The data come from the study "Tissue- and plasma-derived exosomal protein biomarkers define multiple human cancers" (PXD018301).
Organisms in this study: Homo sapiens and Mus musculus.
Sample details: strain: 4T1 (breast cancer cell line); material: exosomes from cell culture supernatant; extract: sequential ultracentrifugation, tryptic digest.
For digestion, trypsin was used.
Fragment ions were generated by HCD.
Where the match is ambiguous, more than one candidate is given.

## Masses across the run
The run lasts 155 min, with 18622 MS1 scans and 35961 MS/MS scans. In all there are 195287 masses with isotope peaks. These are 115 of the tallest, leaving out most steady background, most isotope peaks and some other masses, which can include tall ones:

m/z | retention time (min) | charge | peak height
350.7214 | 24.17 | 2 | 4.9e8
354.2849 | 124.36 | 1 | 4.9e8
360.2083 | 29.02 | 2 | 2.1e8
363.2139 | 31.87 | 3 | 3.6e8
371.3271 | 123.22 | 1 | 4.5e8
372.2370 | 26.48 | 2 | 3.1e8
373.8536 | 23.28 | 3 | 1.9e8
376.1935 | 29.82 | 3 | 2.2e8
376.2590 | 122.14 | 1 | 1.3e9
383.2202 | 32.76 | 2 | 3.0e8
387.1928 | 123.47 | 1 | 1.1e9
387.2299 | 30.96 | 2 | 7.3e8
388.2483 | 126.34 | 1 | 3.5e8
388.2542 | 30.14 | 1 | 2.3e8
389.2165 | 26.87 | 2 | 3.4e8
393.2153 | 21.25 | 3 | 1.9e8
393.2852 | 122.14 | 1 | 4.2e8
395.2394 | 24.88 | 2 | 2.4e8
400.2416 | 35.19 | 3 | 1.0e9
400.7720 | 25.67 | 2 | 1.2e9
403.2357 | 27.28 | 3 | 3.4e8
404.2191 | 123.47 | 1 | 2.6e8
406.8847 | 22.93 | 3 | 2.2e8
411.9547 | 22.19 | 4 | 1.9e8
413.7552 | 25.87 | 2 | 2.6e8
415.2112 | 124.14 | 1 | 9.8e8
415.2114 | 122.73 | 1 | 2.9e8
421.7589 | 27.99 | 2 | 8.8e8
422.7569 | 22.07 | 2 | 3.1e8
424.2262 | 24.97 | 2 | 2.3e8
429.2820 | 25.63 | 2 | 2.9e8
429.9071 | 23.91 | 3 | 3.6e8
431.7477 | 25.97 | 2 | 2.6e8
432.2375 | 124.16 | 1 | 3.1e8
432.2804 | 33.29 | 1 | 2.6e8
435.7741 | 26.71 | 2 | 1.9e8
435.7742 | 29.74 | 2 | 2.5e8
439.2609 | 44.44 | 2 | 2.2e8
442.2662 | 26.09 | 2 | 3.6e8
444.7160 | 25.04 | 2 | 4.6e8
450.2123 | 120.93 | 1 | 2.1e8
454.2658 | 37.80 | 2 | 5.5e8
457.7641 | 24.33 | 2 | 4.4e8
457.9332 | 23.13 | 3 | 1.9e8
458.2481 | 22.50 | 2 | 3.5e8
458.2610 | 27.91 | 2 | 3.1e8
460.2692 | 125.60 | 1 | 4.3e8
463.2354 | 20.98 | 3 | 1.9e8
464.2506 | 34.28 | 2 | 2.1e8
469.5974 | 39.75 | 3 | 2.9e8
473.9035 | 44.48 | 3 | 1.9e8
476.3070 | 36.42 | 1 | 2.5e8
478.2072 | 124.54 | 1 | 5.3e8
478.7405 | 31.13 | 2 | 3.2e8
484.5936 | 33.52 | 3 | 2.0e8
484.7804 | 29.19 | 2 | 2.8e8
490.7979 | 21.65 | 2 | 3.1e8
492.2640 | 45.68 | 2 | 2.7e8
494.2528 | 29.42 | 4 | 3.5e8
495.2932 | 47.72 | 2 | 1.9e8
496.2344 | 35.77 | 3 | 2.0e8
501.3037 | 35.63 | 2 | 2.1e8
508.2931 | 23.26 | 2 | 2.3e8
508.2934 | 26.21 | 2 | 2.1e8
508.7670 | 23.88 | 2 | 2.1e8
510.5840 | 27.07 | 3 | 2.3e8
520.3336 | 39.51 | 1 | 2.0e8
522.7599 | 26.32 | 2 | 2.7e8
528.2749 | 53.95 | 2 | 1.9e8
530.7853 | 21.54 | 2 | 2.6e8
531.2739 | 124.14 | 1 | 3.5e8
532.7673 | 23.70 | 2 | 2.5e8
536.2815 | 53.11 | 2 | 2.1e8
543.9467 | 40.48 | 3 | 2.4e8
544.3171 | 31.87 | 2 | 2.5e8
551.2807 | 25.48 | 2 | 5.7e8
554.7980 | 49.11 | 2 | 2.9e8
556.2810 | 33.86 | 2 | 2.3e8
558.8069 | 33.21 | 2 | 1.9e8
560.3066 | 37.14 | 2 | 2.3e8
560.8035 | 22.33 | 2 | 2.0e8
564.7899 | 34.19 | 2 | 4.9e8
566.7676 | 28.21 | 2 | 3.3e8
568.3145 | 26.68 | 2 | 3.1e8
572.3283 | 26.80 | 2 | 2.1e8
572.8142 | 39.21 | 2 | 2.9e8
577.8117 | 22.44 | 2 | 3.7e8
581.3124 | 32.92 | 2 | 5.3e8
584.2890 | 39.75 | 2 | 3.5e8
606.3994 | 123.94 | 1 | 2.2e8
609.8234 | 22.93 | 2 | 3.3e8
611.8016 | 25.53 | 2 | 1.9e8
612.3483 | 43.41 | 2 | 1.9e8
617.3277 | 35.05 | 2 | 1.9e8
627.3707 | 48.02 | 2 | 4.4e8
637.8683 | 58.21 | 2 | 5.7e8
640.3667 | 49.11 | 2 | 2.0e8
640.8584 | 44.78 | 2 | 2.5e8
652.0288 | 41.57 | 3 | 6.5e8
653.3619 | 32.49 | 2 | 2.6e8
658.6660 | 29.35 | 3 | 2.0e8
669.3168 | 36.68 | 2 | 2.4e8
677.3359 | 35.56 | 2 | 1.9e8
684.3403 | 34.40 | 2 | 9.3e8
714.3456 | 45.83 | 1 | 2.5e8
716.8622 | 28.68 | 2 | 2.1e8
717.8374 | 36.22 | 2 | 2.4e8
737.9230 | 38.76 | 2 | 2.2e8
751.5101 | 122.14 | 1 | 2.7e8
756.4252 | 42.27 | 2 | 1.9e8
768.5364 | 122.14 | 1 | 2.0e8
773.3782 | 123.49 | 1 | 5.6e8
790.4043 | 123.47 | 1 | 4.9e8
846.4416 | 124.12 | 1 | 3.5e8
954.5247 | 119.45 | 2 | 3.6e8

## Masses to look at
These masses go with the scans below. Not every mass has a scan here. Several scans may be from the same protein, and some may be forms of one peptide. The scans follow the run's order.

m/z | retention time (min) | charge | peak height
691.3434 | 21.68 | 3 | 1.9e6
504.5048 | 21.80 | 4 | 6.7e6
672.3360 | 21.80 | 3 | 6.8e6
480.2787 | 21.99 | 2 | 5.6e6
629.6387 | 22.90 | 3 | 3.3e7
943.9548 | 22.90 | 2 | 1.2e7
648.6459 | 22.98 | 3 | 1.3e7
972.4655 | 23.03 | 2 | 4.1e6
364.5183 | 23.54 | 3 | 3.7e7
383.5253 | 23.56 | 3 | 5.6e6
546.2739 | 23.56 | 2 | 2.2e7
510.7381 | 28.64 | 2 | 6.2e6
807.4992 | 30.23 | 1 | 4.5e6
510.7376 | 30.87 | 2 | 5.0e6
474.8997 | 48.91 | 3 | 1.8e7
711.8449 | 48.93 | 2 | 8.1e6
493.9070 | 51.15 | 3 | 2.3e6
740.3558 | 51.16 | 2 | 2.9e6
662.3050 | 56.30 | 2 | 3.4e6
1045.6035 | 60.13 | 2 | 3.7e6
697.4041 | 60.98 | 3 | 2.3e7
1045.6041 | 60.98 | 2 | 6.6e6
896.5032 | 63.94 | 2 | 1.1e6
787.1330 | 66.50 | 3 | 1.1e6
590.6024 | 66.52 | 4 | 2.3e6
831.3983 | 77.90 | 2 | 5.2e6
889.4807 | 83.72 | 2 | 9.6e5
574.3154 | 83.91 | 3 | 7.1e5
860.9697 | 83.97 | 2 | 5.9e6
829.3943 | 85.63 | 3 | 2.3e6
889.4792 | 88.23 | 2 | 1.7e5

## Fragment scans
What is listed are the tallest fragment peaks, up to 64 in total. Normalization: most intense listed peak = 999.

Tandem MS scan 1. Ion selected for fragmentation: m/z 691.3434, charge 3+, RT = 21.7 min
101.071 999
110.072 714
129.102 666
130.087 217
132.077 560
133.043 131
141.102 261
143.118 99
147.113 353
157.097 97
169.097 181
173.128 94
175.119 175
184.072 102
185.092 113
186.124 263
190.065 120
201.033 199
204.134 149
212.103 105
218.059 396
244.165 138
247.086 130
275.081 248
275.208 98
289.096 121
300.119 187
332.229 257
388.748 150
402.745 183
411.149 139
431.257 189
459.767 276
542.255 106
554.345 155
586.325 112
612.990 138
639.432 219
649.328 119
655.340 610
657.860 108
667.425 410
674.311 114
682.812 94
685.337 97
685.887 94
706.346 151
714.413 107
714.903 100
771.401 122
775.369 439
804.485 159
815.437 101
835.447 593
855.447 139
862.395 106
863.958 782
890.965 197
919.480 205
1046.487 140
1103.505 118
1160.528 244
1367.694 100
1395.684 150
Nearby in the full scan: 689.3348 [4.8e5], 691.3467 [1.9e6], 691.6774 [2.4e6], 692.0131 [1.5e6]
Putative peptide: GC[+57.0215]QPSDIENPRGSQTIK[+57.0215]K
Chance of being right: 0.30
Alternative assignments: GC[+57.0215]QPSDIE[+57.0215]NPRGSQTIKK (confidence 0.10)
The doubt is over which residue is modified.
Identified fragments for the leading candidate: 101.071 [imm(Q)], 863.958 [y15++], 129.102 [y1-H2O], 218.059 [b2], 147.113 [y1], 332.229 [y2], 130.087 [y1-NH3], 919.480 [y16-NH3++], 300.119 [int. PSD], 855.447 [y15-NH3++], 133.043 [imm(C(cam))], 190.065 [a2], 657.860 [y11++], 862.395 [b16-NH3++], 815.437 [y14++], 685.337 [precursor-H2O+++]

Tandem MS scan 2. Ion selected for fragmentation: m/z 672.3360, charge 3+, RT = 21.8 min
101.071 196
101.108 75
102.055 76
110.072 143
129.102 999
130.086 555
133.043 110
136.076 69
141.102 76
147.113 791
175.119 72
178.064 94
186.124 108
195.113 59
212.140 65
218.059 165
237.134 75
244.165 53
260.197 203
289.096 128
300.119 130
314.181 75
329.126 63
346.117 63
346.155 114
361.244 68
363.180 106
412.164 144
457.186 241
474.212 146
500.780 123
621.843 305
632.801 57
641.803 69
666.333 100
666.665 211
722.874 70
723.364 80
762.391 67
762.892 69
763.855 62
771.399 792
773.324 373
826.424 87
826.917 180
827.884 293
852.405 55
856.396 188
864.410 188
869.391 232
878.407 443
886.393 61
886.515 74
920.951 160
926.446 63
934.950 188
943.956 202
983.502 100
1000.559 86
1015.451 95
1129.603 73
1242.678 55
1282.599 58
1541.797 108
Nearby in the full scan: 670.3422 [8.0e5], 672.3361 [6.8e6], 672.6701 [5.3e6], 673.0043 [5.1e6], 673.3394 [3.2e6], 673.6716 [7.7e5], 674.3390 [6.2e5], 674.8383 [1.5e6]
Putative peptide: KGC[+57.0215]QPSDIENPRGSQTIK
Chance of being right: 0.99
Identified fragments: 129.102 [y1-H2O], 771.399 [y14++], 147.113 [y1], 130.086 [y1-NH3], 878.407 [b16++], 773.324 [b7], 621.843 [y11++], 827.884 [b15++], 457.186 [b4-NH3], 666.665 [precursor-NH3+++], 260.197 [y2], 943.956 [y17++], 101.071 [imm(Q)], 934.950 [b17++], 826.917 [y15-NH3++], 218.059 [int. GC[+57.0215]], 474.212 [b4], 300.119 [int. PSD], 289.096 [int. C[+57.0215]Q], 500.780 [y9++], 346.155 [b3], 133.043 [imm(C(cam))], 1541.797 [y14], 186.124 [b2], 666.333 [precursor-H2O+++], 1015.451 [b9], 826.424 [y15-H2O++], 1000.559 [y9], 102.055 [imm(E)], 101.108 [a1], 886.515 [y8], 1129.603 [y10], 722.874 [y13++], 762.892 [y14-NH3++], 361.244 [y3], 762.391 [y14-H2O++], 329.126 [b3-NH3], 346.117 [int. GC[+57.0215]Q], 763.855 [b14++], 1242.678 [y11]

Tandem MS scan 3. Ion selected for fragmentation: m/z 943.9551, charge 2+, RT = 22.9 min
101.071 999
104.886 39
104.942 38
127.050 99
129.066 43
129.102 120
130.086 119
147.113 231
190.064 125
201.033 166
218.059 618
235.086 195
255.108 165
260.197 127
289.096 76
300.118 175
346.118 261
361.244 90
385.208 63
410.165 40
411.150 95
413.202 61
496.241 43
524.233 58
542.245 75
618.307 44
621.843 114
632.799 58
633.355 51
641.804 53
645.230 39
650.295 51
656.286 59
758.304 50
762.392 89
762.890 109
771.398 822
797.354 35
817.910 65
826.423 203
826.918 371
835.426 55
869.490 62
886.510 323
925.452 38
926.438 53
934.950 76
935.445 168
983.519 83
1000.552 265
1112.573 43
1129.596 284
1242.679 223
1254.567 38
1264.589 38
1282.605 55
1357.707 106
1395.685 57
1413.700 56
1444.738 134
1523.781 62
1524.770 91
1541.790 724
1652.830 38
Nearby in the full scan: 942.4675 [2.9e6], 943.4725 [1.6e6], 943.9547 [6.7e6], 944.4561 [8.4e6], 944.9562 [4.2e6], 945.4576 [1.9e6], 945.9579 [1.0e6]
Relative to scan 2, this peptide measures about 128.09 Da lighter. Shared peaks include that scan's y3, y8, y9, y10, y11, y11++, y14 and y14++. Moved by the same mass: that scan's b3 to 218.059 (b2 here), b4 to 346.118 (b3 here), b7 to 645.230 (b6 here).
Putative peptide: GC[+57.0215]QPSDIENPRGSQTIK
Chance of being right: 0.99
Identified fragments: 101.071 [imm(Q)], 771.398 [y14++], 1541.790 [y14], 218.059 [b2], 826.918 [y15-NH3++], 886.510 [y8], 1129.596 [y10], 1000.552 [y9], 346.118 [b3], 147.113 [y1], 1242.679 [y11], 826.423 [y15-H2O++], 300.118 [int. PSD], 935.445 [precursor-NH3++], 1444.738 [y13], 260.197 [y2], 190.064 [a2], 129.102 [y1-H2O], 130.086 [y1-NH3], 621.843 [y11++], 762.890 [y14-NH3++], 1357.707 [y12], 1524.770 [y14-NH3], 361.244 [y3], 762.392 [y14-H2O++], 983.519 [y9-NH3], 289.096 [int. C[+57.0215]Q], 934.950 [precursor-H2O++], 542.245 [int. PSDIE], 1523.781 [y14-H2O], 869.490 [y8-NH3], 413.202 [int. PSDI], 656.286 [b12++], 835.426 [y15++], 633.355 [y6], 1112.573 [y10-NH3], 645.230 [b6], 1652.830 [y15-NH3]

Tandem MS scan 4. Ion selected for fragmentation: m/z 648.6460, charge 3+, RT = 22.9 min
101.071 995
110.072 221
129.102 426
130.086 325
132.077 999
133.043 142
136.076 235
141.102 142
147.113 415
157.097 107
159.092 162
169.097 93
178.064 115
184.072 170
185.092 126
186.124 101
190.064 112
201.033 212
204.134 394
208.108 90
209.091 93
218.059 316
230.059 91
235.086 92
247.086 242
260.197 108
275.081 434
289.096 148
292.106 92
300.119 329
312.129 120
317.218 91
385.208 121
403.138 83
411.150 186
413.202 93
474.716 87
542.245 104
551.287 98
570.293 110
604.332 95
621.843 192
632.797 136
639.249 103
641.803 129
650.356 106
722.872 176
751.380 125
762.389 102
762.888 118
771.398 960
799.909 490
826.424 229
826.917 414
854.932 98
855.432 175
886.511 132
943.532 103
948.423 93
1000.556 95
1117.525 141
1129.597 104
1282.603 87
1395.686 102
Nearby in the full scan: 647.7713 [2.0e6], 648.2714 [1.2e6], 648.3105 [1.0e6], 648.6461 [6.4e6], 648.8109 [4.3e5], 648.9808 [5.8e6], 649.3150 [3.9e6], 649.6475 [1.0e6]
Compared with scan 3, the neutral mass is about 57.02 Da heavier. The peaks in common include scan 3's y1, y2, y8, y9, y10, y11++ and y14++. Shifted by that mass: scan 3's b2 to 275.081, b3 to 403.138.
Putative peptide: [+57.0215]-GC[+57.0215]QPSDIENPRGSQTIK
Chance of being right: 0.60
Identified fragments: 101.071 [imm(Q)], 771.398 [y14++], 275.081 [b2], 129.102 [y1-H2O], 147.113 [y1], 826.917 [y15-NH3++], 300.119 [int. PSD], 130.086 [y1-NH3], 247.086 [a2], 826.424 [y15-H2O++], 621.843 [y11++], 722.872 [y13++], 133.043 [imm(C(cam))], 886.511 [y8], 762.888 [y14-NH3++], 260.197 [y2], 542.245 [int. PSDIE], 1129.597 [y10], 762.389 [y14-H2O++], 1000.556 [y9], 413.202 [int. PSDI], 403.138 [b3]

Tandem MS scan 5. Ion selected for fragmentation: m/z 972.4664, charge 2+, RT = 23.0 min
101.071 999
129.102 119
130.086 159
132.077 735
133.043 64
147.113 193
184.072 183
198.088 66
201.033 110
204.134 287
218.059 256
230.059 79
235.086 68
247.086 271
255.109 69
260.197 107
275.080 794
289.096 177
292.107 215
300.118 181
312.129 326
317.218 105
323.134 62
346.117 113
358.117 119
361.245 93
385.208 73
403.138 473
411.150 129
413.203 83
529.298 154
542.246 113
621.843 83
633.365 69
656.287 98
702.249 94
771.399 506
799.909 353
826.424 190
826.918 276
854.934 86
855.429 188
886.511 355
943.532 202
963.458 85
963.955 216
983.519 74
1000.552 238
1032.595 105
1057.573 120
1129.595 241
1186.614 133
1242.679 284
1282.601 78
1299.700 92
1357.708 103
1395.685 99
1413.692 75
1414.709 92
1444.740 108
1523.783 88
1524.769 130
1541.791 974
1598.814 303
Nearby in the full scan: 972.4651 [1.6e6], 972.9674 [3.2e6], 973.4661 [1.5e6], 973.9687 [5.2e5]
Compared with scan 3, this peptide measures about 57.02 Da heavier. Shared peaks include that scan's y9, y10, y11, y11++, y12, y13, y14 and y14++. Shifted by that mass: that scan's b2 to 275.080, b3 to 403.138, b6 to 702.249.
Putative peptide: [+57.0215]-GC[+57.0215]QPSDIENPRGSQTIK
Chance of being right: 0.75
Identified fragments: 101.071 [imm(Q)], 1541.791 [y14], 275.080 [b2], 771.399 [y14++], 403.138 [b3], 886.511 [y8], 1242.679 [y11], 826.918 [y15-NH3++], 247.086 [a2], 1129.595 [y10], 1000.552 [y9], 963.955 [precursor-NH3++], 147.113 [y1], 826.424 [y15-H2O++], 300.118 [int. PSD], 289.096 [int. C[+57.0215]Q], 130.086 [y1-NH3], 1524.769 [y14-NH3], 129.102 [y1-H2O], 542.246 [int. PSDIE], 1444.740 [y13], 260.197 [y2], 1357.708 [y12], 656.287 [b11++], 702.249 [b6], 361.245 [y3], 1523.783 [y14-H2O], 963.458 [precursor-H2O++], 621.843 [y11++], 413.203 [int. PSDI], 983.519 [y9-NH3], 133.043 [imm(C(cam))]

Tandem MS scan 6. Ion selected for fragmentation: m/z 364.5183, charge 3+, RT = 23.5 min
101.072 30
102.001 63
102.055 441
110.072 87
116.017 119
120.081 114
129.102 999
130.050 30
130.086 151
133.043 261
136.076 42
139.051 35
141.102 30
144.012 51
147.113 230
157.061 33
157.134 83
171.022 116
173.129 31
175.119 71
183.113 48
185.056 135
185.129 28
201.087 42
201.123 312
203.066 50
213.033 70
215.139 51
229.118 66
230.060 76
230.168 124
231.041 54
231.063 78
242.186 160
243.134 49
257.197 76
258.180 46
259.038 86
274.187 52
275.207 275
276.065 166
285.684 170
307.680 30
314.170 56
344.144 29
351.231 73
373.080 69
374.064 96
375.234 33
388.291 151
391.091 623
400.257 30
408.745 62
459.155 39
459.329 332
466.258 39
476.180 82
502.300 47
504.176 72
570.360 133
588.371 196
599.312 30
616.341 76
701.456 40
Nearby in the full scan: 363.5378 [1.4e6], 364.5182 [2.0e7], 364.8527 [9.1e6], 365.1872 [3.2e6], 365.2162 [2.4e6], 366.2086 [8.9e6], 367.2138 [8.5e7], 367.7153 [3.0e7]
Putative peptide: C[+57.0215]DDLEALKK
Chance of being right: 0.99
Identified fragments: 129.102 [y1-H2O], 391.091 [b3], 102.055 [imm(E)], 459.329 [y4], 201.123 [int. DL-CO], 275.207 [y2], 133.043 [a1], 147.113 [y1], 588.371 [y5], 285.684 [y5-H2O++], 276.065 [b2], 242.186 [int. LK], 388.291 [y3], 130.086 [y1-NH3], 570.360 [y5-H2O], 230.168 [y4++], 157.134 [int. AL-CO], 476.180 [a4], 231.063 [int. DD], 257.197 [y2-H2O], 351.231 [y6++], 504.176 [b4], 373.080 [b3-H2O], 229.118 [int. DL], 408.745 [y7++], 314.170 [int. LEA], 215.139 [int. LE-CO], 203.066 [int. DD-CO], 243.134 [int. LE], 258.180 [y2-NH3], 201.087 [int. EA], 701.456 [y6], 466.258 [y8++], 344.144 [int. DDL], 185.129 [int. AL]

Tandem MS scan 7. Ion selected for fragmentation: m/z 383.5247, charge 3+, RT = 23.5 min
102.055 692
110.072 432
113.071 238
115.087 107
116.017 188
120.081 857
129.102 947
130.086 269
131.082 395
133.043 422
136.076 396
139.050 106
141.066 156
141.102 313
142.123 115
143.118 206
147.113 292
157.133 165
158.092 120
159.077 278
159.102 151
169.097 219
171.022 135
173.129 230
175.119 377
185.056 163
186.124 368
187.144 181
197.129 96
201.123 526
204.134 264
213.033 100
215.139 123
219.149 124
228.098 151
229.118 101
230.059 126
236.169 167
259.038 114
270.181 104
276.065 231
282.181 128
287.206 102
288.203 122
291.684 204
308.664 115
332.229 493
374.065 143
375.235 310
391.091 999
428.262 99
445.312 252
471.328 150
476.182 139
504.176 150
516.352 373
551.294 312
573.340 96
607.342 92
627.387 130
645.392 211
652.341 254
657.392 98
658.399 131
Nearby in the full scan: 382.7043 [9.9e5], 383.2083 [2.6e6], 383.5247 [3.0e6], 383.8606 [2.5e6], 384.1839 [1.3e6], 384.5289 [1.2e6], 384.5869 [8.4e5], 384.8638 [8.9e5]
Against scan 6, this peptide measures about 57.02 Da heavier. Recurring here: that scan's b2, b3, b4 and y1. Shifted by that mass: scan 6's y2 to 332.229, y3 to 445.312, y4 to 516.352, y5 to 645.392.
Putative peptide: C[+57.0215]DDLEALK[+57.0215]K
Chance of being right: 0.75
Identified fragments: 391.091 [b3], 129.102 [y1-H2O], 102.055 [imm(E)], 332.229 [y2], 133.043 [a1], 516.352 [y4], 147.113 [y1], 130.086 [y1-NH3], 445.312 [y3], 276.065 [b2], 645.392 [y5], 504.176 [b4], 476.182 [a4], 627.387 [y5-H2O]

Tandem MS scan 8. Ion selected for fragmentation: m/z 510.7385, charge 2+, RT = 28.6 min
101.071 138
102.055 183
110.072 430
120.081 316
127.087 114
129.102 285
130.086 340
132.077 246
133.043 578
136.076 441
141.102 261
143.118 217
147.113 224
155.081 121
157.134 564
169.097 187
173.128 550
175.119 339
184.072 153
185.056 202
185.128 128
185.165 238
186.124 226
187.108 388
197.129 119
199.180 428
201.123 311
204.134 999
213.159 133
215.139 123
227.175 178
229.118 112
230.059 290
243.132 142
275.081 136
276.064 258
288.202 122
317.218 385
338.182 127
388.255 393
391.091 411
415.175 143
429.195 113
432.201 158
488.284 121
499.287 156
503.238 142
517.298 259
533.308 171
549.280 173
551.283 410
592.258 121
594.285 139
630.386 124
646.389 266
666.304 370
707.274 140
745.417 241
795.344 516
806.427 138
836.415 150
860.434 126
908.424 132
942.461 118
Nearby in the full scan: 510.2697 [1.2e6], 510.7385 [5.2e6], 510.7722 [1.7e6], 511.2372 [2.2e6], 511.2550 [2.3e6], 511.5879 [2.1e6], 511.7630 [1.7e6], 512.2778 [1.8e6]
Putative peptide: no peptide assigned

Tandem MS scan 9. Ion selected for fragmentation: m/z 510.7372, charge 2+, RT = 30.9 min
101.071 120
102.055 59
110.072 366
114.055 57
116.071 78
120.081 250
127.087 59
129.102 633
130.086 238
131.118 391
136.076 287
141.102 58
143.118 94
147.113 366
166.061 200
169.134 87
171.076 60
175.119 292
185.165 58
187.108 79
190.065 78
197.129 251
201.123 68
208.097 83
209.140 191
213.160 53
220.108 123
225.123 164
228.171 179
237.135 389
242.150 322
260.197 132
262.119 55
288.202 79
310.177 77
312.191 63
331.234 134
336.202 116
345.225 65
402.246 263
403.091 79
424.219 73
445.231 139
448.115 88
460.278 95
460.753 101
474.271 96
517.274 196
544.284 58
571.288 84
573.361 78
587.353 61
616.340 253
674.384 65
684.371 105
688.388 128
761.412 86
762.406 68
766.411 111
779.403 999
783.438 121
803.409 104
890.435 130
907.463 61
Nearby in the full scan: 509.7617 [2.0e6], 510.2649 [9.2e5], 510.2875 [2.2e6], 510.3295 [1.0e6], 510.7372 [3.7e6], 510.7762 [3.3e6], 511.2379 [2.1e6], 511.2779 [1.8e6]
Putative peptide: [+57.0215]-C[+57.0215]DDLEALK
Chance of being right: 0.35
Identified fragments: 129.102 [y1-H2O], 147.113 [y1], 130.086 [y1-NH3], 331.234 [y3], 260.197 [y2], 688.388 [y6], 803.409 [y7], 460.278 [y4], 448.115 [b3], 190.065 [a1], 573.361 [y5], 102.055 [imm(E)]

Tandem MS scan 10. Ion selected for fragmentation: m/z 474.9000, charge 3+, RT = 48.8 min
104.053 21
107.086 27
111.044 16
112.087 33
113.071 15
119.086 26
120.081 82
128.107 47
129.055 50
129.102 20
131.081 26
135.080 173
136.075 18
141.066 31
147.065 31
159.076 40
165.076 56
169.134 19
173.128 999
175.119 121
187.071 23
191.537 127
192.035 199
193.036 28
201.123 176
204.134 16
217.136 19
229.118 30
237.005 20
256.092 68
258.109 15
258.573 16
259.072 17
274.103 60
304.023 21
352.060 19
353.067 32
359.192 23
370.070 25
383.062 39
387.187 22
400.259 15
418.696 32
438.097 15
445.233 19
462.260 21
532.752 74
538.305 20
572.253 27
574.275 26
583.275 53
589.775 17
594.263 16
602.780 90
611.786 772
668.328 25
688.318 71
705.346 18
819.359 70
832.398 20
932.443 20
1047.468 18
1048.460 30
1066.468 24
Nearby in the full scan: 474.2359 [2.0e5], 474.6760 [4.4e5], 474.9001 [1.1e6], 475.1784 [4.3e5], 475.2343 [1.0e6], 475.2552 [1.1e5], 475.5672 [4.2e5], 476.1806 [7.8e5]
Putative peptide: SLGTDLMNEMRR
Chance of being right: 0.99
Identified fragments: 173.128 [a2], 611.786 [y10++], 201.123 [b2], 175.119 [y1], 602.780 [y10-H2O++], 532.752 [y8++], 688.318 [y5-NH3], 819.359 [y6-NH3], 256.092 [int. GTD-H2O], 274.103 [int. GTD], 583.275 [y9++], 159.076 [int. GT], 112.087 [imm(R-NH3)], 418.696 [y6++], 141.066 [int. GT-H2O], 229.118 [int. DL], 574.275 [y4-NH3], 131.081 [int. GT-CO], 668.328 [y11++], 359.192 [b4], 387.187 [int. LGTD], 104.053 [imm(M)], 462.260 [y3], 932.443 [y7-NH3], 445.233 [y3-NH3], 1047.468 [y8-NH3], 705.346 [y5]

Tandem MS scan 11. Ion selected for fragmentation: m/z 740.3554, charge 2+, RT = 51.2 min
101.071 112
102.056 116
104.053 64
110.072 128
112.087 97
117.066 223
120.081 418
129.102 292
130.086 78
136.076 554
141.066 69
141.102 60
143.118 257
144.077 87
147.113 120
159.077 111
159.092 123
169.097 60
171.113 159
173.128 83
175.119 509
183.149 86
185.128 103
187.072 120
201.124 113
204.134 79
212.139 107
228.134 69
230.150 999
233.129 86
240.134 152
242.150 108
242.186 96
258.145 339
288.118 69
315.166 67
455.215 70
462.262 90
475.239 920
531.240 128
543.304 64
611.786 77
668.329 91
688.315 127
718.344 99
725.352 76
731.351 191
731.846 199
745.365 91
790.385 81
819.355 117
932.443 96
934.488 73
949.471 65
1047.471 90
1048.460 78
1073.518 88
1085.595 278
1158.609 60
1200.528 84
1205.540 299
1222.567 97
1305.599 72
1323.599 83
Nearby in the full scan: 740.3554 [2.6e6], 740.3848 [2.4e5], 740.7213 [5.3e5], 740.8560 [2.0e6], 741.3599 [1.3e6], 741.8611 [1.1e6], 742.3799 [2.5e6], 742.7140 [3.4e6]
Relative to scan 10, the neutral mass is about 57.02 Da heavier. Recurring here: that scan's y1, y3, y10++ and y11++. Shifted by that mass: scan 10's b2 to 258.145.
Putative peptide: [+57.0215]-SLGTDLMNEMRR
Chance of being right: 0.85
Identified fragments: 230.150 [a2], 475.239 [y7++], 175.119 [y1], 258.145 [b2], 1205.540 [y10-NH3], 143.118 [int. LG-CO], 117.066 [a1], 731.846 [precursor-NH3++], 731.351 [precursor-H2O++], 171.113 [int. LG], 240.134 [b2-H2O], 531.240 [b5], 688.315 [y5-NH3], 819.355 [y6-NH3], 102.056 [imm(E)], 159.077 [int. GT], 112.087 [imm(R-NH3)], 1222.567 [y10], 932.443 [y7-NH3], 668.329 [y11++], 462.262 [y3], 1047.471 [y8-NH3], 611.786 [y10++], 1305.599 [b11], 141.066 [int. GT-H2O], 315.166 [b3], 949.471 [y7], 104.053 [imm(M)]

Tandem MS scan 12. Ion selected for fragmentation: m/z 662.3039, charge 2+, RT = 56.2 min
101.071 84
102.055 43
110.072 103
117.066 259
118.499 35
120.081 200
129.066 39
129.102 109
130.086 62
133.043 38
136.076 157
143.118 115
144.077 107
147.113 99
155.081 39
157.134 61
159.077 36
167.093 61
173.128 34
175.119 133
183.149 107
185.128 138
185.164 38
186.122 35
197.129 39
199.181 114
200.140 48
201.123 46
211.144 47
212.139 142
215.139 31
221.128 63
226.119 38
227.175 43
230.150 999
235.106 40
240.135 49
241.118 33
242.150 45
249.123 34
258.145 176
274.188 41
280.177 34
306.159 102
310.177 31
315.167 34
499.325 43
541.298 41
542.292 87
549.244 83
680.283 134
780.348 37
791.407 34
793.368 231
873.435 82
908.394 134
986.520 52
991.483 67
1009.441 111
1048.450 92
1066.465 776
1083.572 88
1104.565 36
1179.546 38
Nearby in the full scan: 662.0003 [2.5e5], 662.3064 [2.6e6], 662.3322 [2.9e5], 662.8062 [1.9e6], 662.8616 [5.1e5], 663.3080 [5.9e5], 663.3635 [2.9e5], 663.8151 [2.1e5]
Compared with scan 11, the neutral mass is about 156.10 Da lighter. The peaks in common include scan 11's b2, b3 and y1. Shifted by that mass: that scan's y3 to 306.159 (y2 here), y7 to 793.368 (y6 here), y10 to 1066.465 (y9 here).
Putative peptide: [+57.0215]-SLGTDLMNEMR
Chance of being right: 0.55
Identified fragments: 230.150 [a2], 1066.465 [y9], 117.066 [a1], 793.368 [y6], 258.145 [b2], 680.283 [y5], 908.394 [y7], 175.119 [y1], 1009.441 [y8], 306.159 [y2], 1048.450 [y9-H2O], 549.244 [y4], 240.135 [b2-H2O], 102.055 [imm(E)], 1179.546 [y10], 159.077 [int. GT], 315.167 [b3]

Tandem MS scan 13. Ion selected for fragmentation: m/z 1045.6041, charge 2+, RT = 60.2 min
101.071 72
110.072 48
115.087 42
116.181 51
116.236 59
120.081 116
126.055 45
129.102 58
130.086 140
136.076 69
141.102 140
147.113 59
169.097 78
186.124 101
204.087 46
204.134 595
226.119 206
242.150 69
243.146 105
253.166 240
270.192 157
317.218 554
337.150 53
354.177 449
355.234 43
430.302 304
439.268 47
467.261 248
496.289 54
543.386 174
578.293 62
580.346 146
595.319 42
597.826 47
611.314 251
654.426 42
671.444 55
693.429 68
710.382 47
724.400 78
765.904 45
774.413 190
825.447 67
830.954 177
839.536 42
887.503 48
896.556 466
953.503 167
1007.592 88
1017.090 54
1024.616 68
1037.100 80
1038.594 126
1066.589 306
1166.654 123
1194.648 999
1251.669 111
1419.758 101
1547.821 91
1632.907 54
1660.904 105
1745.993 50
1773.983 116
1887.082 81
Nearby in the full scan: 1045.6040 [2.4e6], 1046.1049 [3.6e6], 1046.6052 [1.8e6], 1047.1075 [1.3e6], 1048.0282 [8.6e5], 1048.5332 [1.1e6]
Putative peptide: no confident match

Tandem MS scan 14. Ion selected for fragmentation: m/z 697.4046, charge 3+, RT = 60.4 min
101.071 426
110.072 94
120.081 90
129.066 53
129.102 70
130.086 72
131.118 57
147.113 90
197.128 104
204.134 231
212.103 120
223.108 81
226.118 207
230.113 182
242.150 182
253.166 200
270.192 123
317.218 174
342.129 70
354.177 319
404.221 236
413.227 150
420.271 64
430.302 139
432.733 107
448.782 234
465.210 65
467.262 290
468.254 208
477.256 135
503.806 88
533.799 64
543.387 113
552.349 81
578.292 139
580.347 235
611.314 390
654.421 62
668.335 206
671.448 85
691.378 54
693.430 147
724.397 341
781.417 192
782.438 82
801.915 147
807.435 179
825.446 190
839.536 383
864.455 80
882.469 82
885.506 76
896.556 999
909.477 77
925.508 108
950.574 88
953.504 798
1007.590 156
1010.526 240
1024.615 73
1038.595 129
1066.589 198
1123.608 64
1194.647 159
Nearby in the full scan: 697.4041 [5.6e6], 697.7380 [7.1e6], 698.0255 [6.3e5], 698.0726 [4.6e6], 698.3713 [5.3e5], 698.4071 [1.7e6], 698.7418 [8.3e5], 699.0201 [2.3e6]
Putative peptide: no peptide assigned

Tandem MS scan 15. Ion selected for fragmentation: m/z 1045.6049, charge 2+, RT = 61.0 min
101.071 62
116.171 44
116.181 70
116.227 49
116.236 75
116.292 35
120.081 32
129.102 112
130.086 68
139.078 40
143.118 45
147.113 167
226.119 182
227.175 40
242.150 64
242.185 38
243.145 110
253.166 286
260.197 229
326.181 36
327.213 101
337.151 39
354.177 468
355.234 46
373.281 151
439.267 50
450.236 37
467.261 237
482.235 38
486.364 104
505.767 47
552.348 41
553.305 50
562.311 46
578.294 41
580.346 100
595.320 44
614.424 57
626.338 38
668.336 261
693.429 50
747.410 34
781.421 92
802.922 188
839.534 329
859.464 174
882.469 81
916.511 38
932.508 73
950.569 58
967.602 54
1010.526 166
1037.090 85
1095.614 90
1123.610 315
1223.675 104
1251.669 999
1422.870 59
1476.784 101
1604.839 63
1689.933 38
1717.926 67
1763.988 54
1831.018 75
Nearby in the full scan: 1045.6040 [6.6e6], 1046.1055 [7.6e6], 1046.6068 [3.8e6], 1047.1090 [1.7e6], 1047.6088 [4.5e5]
Putative peptide: [+57.0215]-LRPEDITQIQPQQLLLK
Chance of being right: 0.30
Alternative assignments: LRPE[+57.0215]DITQIQPQQLLLK (confidence 0.05)
The doubt is over which residue is modified.
Identified fragments for the leading candidate: 1251.669 [b10], 354.177 [int. QPQ], 839.534 [y7], 1123.610 [b9], 668.336 [b5], 467.261 [int. QIQP], 260.197 [y2], 802.922 [b13++], 226.119 [int. QP], 859.464 [b14++], 147.113 [y1], 1010.526 [b8], 373.281 [y3], 129.102 [y1-H2O], 1223.675 [a10], 486.364 [y4], 1476.784 [b12], 327.213 [b2], 580.346 [int. PQQLL], 781.421 [b6], 1095.614 [a9], 1037.090 [precursor-NH3++], 882.469 [b7], 1831.018 [b15], 130.086 [y1-NH3], 1717.926 [b14], 242.150 [int. QI], 1604.839 [b13], 101.071 [imm(Q)], 1422.870 [y12], 950.569 [y8-NH3], 614.424 [y5], 1763.988 [y15], 967.602 [y8], 553.305 [b4], 693.429 [int. PQQLLL], 505.767 [b8++], 562.311 [b9++], 355.234 [int. QLL], 143.118 [a1], 227.175 [int. LL], 626.338 [b10++], 482.235 [int. QPQQ], 1689.933 [a14], 242.185 [y2-H2O]

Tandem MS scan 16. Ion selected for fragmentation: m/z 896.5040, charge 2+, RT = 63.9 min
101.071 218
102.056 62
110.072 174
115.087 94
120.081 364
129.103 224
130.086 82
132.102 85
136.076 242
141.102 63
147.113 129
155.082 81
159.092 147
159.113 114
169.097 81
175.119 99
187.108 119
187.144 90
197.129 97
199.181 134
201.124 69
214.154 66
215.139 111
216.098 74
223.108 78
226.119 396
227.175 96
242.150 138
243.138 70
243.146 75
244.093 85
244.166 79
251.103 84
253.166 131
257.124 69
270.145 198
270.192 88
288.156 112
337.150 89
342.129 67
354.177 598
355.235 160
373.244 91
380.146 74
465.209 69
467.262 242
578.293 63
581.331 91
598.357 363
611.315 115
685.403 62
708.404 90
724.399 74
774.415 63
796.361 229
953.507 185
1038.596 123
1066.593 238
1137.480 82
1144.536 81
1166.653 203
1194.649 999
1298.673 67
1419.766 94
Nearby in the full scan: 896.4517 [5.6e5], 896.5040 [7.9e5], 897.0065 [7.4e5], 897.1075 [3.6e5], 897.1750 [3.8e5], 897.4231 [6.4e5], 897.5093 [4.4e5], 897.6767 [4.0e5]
Putative peptide: LRPEDITQIQPQQLL
Chance of being right: 0.99
Identified fragments: 1194.649 [b10], 354.177 [int. QPQ], 598.357 [y5], 467.262 [int. QIQP], 1066.593 [b9], 101.071 [imm(Q)], 1166.653 [a10], 953.507 [b8], 355.235 [y3-H2O], 253.166 [b2-NH3], 1038.596 [a9], 611.315 [b5], 227.175 [y2-H2O], 1419.766 [b12], 373.244 [y3], 581.331 [y5-NH3], 270.192 [b2], 132.102 [y1], 724.399 [b6], 342.129 [int. PED], 774.415 [b13++], 102.056 [imm(E)]

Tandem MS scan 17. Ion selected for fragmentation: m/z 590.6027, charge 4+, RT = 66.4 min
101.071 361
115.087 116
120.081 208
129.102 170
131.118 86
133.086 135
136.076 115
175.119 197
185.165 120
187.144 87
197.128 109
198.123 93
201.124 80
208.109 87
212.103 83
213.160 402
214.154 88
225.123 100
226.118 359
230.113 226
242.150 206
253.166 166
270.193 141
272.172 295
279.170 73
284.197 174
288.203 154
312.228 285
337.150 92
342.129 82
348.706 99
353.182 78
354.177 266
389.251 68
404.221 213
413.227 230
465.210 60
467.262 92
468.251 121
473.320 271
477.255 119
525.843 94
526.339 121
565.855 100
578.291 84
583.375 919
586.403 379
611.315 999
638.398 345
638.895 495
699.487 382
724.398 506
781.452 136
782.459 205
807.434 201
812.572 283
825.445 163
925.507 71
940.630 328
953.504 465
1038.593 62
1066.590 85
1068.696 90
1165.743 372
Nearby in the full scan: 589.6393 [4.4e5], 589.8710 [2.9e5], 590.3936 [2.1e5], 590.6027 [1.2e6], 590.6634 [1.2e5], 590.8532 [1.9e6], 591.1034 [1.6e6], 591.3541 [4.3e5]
Relative to scan 16, this peptide measures about 567.39 Da heavier. Shared peaks include that scan's b2, b5, b6, b8 and b9. Shifted by that mass: that scan's y1 to 699.487 (y5 here), y3 to 940.630 (y7 here), y5 to 1165.743 (y9 here).
Putative peptide: LRPEDITQIQPQQLLLK[+57.0215]LR
Chance of being right: 0.90
Identified fragments: 611.315 [b5], 583.375 [y9++], 724.398 [b6], 638.895 [y10-NH3++], 953.504 [b8], 699.487 [y5], 586.403 [y4], 1165.743 [y9], 101.071 [imm(Q)], 226.118 [int. QP], 940.630 [y7], 812.572 [y6], 473.320 [y3], 354.177 [int. QPQ], 413.227 [b7++], 230.113 [int. TQ], 404.221 [b7-H2O++], 242.150 [int. QI], 807.434 [b7-H2O], 175.119 [y1], 253.166 [b2-NH3], 825.445 [b7], 288.203 [y2], 270.193 [b2], 468.251 [b8-H2O++], 526.339 [y8-NH3++], 477.255 [b8++], 198.123 [int. QP-CO], 467.262 [int. QIQP], 1068.696 [y8], 214.154 [int. QI-CO], 1066.590 [b9], 212.103 [int. TQ-H2O], 342.129 [int. PED], 925.507 [a8], 389.251 [y9+++], 1038.593 [a9]

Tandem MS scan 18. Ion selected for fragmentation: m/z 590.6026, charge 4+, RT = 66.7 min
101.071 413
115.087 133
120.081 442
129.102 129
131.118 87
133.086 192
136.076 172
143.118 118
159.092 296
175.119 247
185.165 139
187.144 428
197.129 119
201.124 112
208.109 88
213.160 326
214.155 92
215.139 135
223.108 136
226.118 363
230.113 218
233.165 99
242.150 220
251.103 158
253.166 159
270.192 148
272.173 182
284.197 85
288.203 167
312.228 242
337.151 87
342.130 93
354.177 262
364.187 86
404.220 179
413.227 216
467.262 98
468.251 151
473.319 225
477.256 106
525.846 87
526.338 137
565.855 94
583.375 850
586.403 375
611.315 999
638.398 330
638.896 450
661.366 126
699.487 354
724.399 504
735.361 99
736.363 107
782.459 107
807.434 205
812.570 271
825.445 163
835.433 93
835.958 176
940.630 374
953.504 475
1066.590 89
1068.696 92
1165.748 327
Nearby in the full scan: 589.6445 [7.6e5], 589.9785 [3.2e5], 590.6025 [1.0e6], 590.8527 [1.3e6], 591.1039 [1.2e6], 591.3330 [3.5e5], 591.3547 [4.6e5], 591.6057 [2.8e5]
Same precursor as scan 17 and at about the same time. Shared peaks include scan 17's y3, y4, y5, y6, y7, y8, y9 and y9++.
Putative peptide: LRPEDITQIQPQQLLLK[+57.0215]LR
Chance of being right: 0.90
Identified fragments: 611.315 [b5], 583.375 [y9++], 724.399 [b6], 953.504 [b8], 638.896 [y10-NH3++], 187.144 [int. IT-CO], 101.071 [imm(Q)], 586.403 [y4], 940.630 [y7], 226.118 [int. QP], 699.487 [y5], 1165.748 [y9], 812.570 [y6], 354.177 [int. QPQ], 175.119 [y1], 473.319 [y3], 242.150 [int. QI], 230.113 [int. TQ], 413.227 [b7++], 807.434 [b7-H2O], 404.220 [b7-H2O++], 288.203 [y2], 825.445 [b7], 253.166 [b2-NH3], 468.251 [b8-H2O++], 270.192 [b2], 526.338 [y8-NH3++], 215.139 [int. IT], 197.129 [int. IT-H2O], 477.256 [b8++], 467.262 [int. QIQP], 342.130 [int. PED], 1068.696 [y8], 214.155 [int. QI-CO], 1066.590 [b9]

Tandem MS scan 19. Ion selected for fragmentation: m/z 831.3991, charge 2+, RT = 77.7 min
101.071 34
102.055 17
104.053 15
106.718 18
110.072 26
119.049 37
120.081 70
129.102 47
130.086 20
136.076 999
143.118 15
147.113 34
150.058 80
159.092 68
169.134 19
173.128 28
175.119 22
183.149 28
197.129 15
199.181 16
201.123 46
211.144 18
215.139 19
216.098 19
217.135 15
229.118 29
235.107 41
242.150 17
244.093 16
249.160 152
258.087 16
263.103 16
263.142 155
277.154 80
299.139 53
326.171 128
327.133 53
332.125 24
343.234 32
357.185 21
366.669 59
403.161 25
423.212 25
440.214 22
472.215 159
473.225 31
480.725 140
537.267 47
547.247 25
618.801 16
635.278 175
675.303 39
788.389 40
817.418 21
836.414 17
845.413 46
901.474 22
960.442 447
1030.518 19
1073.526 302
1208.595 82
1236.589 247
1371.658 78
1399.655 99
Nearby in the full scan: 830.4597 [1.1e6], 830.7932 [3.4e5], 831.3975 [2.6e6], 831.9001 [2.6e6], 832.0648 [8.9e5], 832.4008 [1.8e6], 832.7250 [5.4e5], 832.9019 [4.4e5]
Putative peptide: RAEDYPIDLYYLM
Chance of being right: 0.99
Identified fragments: 136.076 [imm(Y)], 960.442 [b8], 1073.526 [b9], 1236.589 [b10], 635.278 [b5], 472.215 [b4], 263.142 [y2], 249.160 [int. LY-CO], 480.725 [b8++], 326.171 [int. PID], 1399.655 [b11], 1208.595 [a10], 150.058 [y1], 277.154 [int. LY], 1371.658 [a11], 366.669 [b6++], 327.133 [int. YY], 299.139 [int. YY-CO], 537.267 [b9++], 845.413 [b7], 201.123 [int. ID-CO], 229.118 [int. ID], 183.149 [int. PI-CO], 423.212 [b7++], 357.185 [b3], 817.418 [a7], 211.144 [int. PI], 102.055 [imm(E)], 618.801 [b10++], 104.053 [imm(M)]

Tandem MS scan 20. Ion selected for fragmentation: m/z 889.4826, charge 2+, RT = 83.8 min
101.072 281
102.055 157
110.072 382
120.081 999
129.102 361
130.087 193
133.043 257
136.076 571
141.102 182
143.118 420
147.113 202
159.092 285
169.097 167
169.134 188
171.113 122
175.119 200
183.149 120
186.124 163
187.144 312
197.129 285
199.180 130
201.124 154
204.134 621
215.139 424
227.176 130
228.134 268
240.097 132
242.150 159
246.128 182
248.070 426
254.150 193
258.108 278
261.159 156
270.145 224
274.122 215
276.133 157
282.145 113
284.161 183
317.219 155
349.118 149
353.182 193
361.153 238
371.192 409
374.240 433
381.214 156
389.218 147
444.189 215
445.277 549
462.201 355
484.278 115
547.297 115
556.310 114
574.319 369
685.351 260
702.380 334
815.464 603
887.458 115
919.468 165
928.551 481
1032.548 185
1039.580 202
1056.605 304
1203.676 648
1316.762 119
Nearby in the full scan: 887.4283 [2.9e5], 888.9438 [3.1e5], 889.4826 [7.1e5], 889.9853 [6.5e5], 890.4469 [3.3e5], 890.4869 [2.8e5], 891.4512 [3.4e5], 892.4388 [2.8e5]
Putative peptide: none found

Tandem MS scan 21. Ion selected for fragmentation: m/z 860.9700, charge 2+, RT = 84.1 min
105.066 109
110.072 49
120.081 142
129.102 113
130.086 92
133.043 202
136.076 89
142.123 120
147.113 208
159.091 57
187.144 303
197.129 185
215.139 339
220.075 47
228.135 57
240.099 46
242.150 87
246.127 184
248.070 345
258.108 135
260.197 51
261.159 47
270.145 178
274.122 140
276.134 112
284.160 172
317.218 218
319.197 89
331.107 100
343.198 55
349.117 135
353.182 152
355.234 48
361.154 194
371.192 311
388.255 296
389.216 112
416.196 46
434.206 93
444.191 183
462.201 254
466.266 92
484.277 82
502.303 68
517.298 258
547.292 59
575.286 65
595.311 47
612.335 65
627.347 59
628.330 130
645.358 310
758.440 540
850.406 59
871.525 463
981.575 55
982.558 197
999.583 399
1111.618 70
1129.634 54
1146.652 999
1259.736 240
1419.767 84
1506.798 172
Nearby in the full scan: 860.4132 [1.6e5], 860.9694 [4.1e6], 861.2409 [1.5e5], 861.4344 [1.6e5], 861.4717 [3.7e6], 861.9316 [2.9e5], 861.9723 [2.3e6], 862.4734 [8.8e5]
Putative peptide: ITSC[+57.0215]IFQLLQEAGIK
Chance of being right: 0.99
Identified fragments: 1146.652 [y10], 758.440 [y7], 871.525 [y8], 999.583 [y9], 248.070 [int. SC[+57.0215]], 215.139 [b2], 371.192 [int. LQE], 645.358 [y6], 187.144 [a2], 388.255 [y4], 517.298 [y5], 462.201 [b4], 1259.736 [y11], 317.218 [y3], 147.113 [y1], 133.043 [imm(C(cam))], 982.558 [y9-NH3], 361.154 [int. SC[+57.0215]I], 197.129 [b2-H2O], 246.127 [int. C[+57.0215]I-CO], 444.191 [b4-H2O], 284.160 [b3-H2O], 1506.798 [y13], 353.182 [int. LQE-H2O], 120.081 [imm(F)], 274.122 [int. C[+57.0215]I], 349.117 [int. TSC[+57.0215]], 258.108 [int. QE], 628.330 [y6-NH3], 129.102 [y1-H2O], 389.216 [int. IFQ], 276.134 [int. FQ], 331.107 [int. TSC[+57.0215]-H2O], 434.206 [a4], 130.086 [y1-NH3], 242.150 [int. QL], 1419.767 [y12], 484.277 [int. LLQE], 502.303 [int. IFQL], 575.286 [b5], 850.406 [b7], 627.347 [y6-H2O], 547.292 [a5], 981.575 [y9-H2O], 1129.634 [y10-NH3], 260.197 [y2], 355.234 [int. QLL], 220.075 [int. SC[+57.0215]-CO], 261.159 [int. IF], 240.099 [int. QE-H2O]

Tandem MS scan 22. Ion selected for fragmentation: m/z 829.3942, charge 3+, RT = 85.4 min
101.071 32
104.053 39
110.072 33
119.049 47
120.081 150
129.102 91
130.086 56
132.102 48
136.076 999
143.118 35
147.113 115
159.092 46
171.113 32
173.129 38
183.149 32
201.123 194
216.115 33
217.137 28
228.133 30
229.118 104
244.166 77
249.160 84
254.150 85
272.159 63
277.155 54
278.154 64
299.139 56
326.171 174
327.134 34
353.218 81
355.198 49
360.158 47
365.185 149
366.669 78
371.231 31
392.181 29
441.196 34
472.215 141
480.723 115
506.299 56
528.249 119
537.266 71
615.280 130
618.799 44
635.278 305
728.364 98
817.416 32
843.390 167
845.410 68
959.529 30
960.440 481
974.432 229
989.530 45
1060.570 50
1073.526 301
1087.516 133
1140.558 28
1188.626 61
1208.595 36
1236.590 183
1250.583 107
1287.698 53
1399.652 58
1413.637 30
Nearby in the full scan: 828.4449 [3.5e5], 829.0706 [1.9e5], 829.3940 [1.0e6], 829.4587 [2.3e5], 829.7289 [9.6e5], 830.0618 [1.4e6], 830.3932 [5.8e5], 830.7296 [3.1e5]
Relative to scan 19, this peptide measures about 824.38 Da heavier. The peaks in common include scan 19's b7, b8, b8++, b9, b9++, b10, b10++ and b11. Moved by the same mass: that scan's y1 to 974.432 (y8 here), y2 to 1087.516 (y9 here).
Putative peptide: RAEDYPIDLYYLMDLSYSMK
Chance of being right: 0.99
Identified fragments: 136.076 [imm(Y)], 960.440 [b8], 635.278 [b5], 1073.526 [b9], 974.432 [y8], 201.123 [int. LS], 1236.590 [b10], 326.171 [int. PID], 843.390 [y7], 365.185 [y3], 472.215 [b4], 1087.516 [y9], 615.280 [y5], 528.249 [y4], 480.723 [b8++], 147.113 [y1], 1250.583 [y10], 229.118 [int. ID], 728.364 [y6], 129.102 [y1-H2O], 249.160 [int. LY-CO], 366.669 [b6++], 537.266 [b9++], 845.410 [b7], 278.154 [y2], 1399.652 [b11], 299.139 [y5-H2O++], 130.086 [y1-NH3], 277.155 [int. LY], 360.158 [int. LMD], 618.799 [b10++], 104.053 [imm(M)], 173.129 [int. LS-CO], 1208.595 [a10], 327.134 [int. YY], 817.416 [a7], 1413.637 [y11], 392.181 [int. DLY]
Likely also present: GLTVVQAFQELVEPK (2+), giving 171.113 [b2], 244.166 [y2], 272.159 [b3], 371.231 [b4], 989.530 [y8], 1060.570 [y9], 1188.626 [y10], 1287.698 [y11]

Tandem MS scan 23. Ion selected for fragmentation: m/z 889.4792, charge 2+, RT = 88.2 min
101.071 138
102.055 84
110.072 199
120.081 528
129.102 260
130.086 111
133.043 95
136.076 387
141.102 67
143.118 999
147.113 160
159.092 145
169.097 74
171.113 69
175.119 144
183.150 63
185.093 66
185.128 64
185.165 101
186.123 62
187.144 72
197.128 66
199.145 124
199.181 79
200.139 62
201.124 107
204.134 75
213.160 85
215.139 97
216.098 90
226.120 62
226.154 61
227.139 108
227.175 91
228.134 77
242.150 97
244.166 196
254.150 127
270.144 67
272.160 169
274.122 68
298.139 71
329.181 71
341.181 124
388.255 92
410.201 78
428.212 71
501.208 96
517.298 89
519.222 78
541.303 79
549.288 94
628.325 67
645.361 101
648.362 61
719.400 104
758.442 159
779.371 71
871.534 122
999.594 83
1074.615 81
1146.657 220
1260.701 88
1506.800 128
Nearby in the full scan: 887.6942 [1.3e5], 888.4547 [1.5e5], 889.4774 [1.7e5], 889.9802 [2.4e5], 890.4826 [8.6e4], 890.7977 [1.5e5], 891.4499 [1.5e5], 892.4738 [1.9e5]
Relative to scan 21, this peptide measures about 57.02 Da heavier. The peaks in common include scan 21's y4, y5, y6, y7, y8, y9, y10 and y13. Moved by the same mass: that scan's b2 to 272.160, b4 to 519.222.
Putative peptide: [+57.0215]-ITSC[+57.0215]IFQLLQEAGIK
Chance of being right: 0.85
Identified fragments: 143.118 [a1], 120.081 [imm(F)], 129.102 [y1-H2O], 1146.657 [y10], 244.166 [a2], 272.160 [b2], 147.113 [y1], 758.442 [y7], 101.071 [imm(Q)], 1506.800 [y13], 254.150 [b2-H2O], 341.181 [b3-H2O], 871.534 [y8], 130.086 [y1-NH3], 645.361 [y6], 242.150 [int. QL], 501.208 [b4-H2O], 133.043 [imm(C(cam))], 388.255 [y4], 227.175 [int. LL], 517.298 [y5], 102.055 [imm(E)], 999.594 [y9], 199.181 [int. LL-CO], 519.222 [b4], 779.371 [b6], 171.113 [b1], 274.122 [int. C[+57.0215]I], 628.325 [y6-NH3]

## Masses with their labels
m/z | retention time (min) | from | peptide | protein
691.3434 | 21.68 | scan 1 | GC[+57.0215]QPSDIENPRGSQTIK[+57.0215]K (only a guess) | Itgb1, if the peptide is right
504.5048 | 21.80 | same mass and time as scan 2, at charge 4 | KGC[+57.0215]QPSDIENPRGSQTIK | Itgb1
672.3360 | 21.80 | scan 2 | KGC[+57.0215]QPSDIENPRGSQTIK | Itgb1
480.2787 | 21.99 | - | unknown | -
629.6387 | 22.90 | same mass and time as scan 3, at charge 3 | GC[+57.0215]QPSDIENPRGSQTIK | Itgb1
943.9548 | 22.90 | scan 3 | GC[+57.0215]QPSDIENPRGSQTIK | Itgb1
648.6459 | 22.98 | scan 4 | [+57.0215]-GC[+57.0215]QPSDIENPRGSQTIK (uncertain) | Itgb1, if the peptide is right
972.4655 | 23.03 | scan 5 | [+57.0215]-GC[+57.0215]QPSDIENPRGSQTIK (uncertain) | Itgb1, if the peptide is right
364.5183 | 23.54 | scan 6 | C[+57.0215]DDLEALKK | Itgb1
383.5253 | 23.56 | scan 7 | C[+57.0215]DDLEALK[+57.0215]K (uncertain) | Itgb1, if the peptide is right
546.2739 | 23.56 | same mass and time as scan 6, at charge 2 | C[+57.0215]DDLEALKK | Itgb1
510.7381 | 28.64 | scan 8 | unknown | -
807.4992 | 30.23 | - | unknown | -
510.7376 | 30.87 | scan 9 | [+57.0215]-C[+57.0215]DDLEALK (only a guess) | Itgb1, if the peptide is right
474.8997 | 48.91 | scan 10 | SLGTDLMNEMRR | Itgb1
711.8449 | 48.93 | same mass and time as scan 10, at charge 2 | SLGTDLMNEMRR | Itgb1
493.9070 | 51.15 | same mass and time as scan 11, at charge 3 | [+57.0215]-SLGTDLMNEMRR | Itgb1
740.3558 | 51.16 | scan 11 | [+57.0215]-SLGTDLMNEMRR | Itgb1
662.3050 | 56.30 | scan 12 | [+57.0215]-SLGTDLMNEMR (uncertain) | Itgb1, if the peptide is right
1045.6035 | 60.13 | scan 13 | unknown | -
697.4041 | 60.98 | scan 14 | unknown | -
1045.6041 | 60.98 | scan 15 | [+57.0215]-LRPEDITQIQPQQLLLK (only a guess) | Itgb1, if the peptide is right
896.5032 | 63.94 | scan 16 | LRPEDITQIQPQQLL | Itgb1
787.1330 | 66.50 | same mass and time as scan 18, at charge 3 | LRPEDITQIQPQQLLLK[+57.0215]LR | Itgb1
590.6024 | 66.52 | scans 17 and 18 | LRPEDITQIQPQQLLLK[+57.0215]LR | Itgb1
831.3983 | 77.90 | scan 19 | RAEDYPIDLYYLM | Itgb1
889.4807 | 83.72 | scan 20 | unknown | -
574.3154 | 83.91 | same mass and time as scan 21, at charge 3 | ITSC[+57.0215]IFQLLQEAGIK | Paics
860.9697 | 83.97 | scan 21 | ITSC[+57.0215]IFQLLQEAGIK | Paics
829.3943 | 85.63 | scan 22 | RAEDYPIDLYYLMDLSYSMK | Itgb1
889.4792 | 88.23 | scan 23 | [+57.0215]-ITSC[+57.0215]IFQLLQEAGIK | Paics

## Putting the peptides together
- Scans 2, 3, 6, 10, 11, 16, 17, 18, 19 and 22: 8 peptides of Integrin beta-1 (Itgb1, P09055). These scans cover residues 64-90, 106-124, 137-156 and 164-175 of its 798 residues. Scans 1, 4, 5, 7, 9, 12 and 15 may belong here too.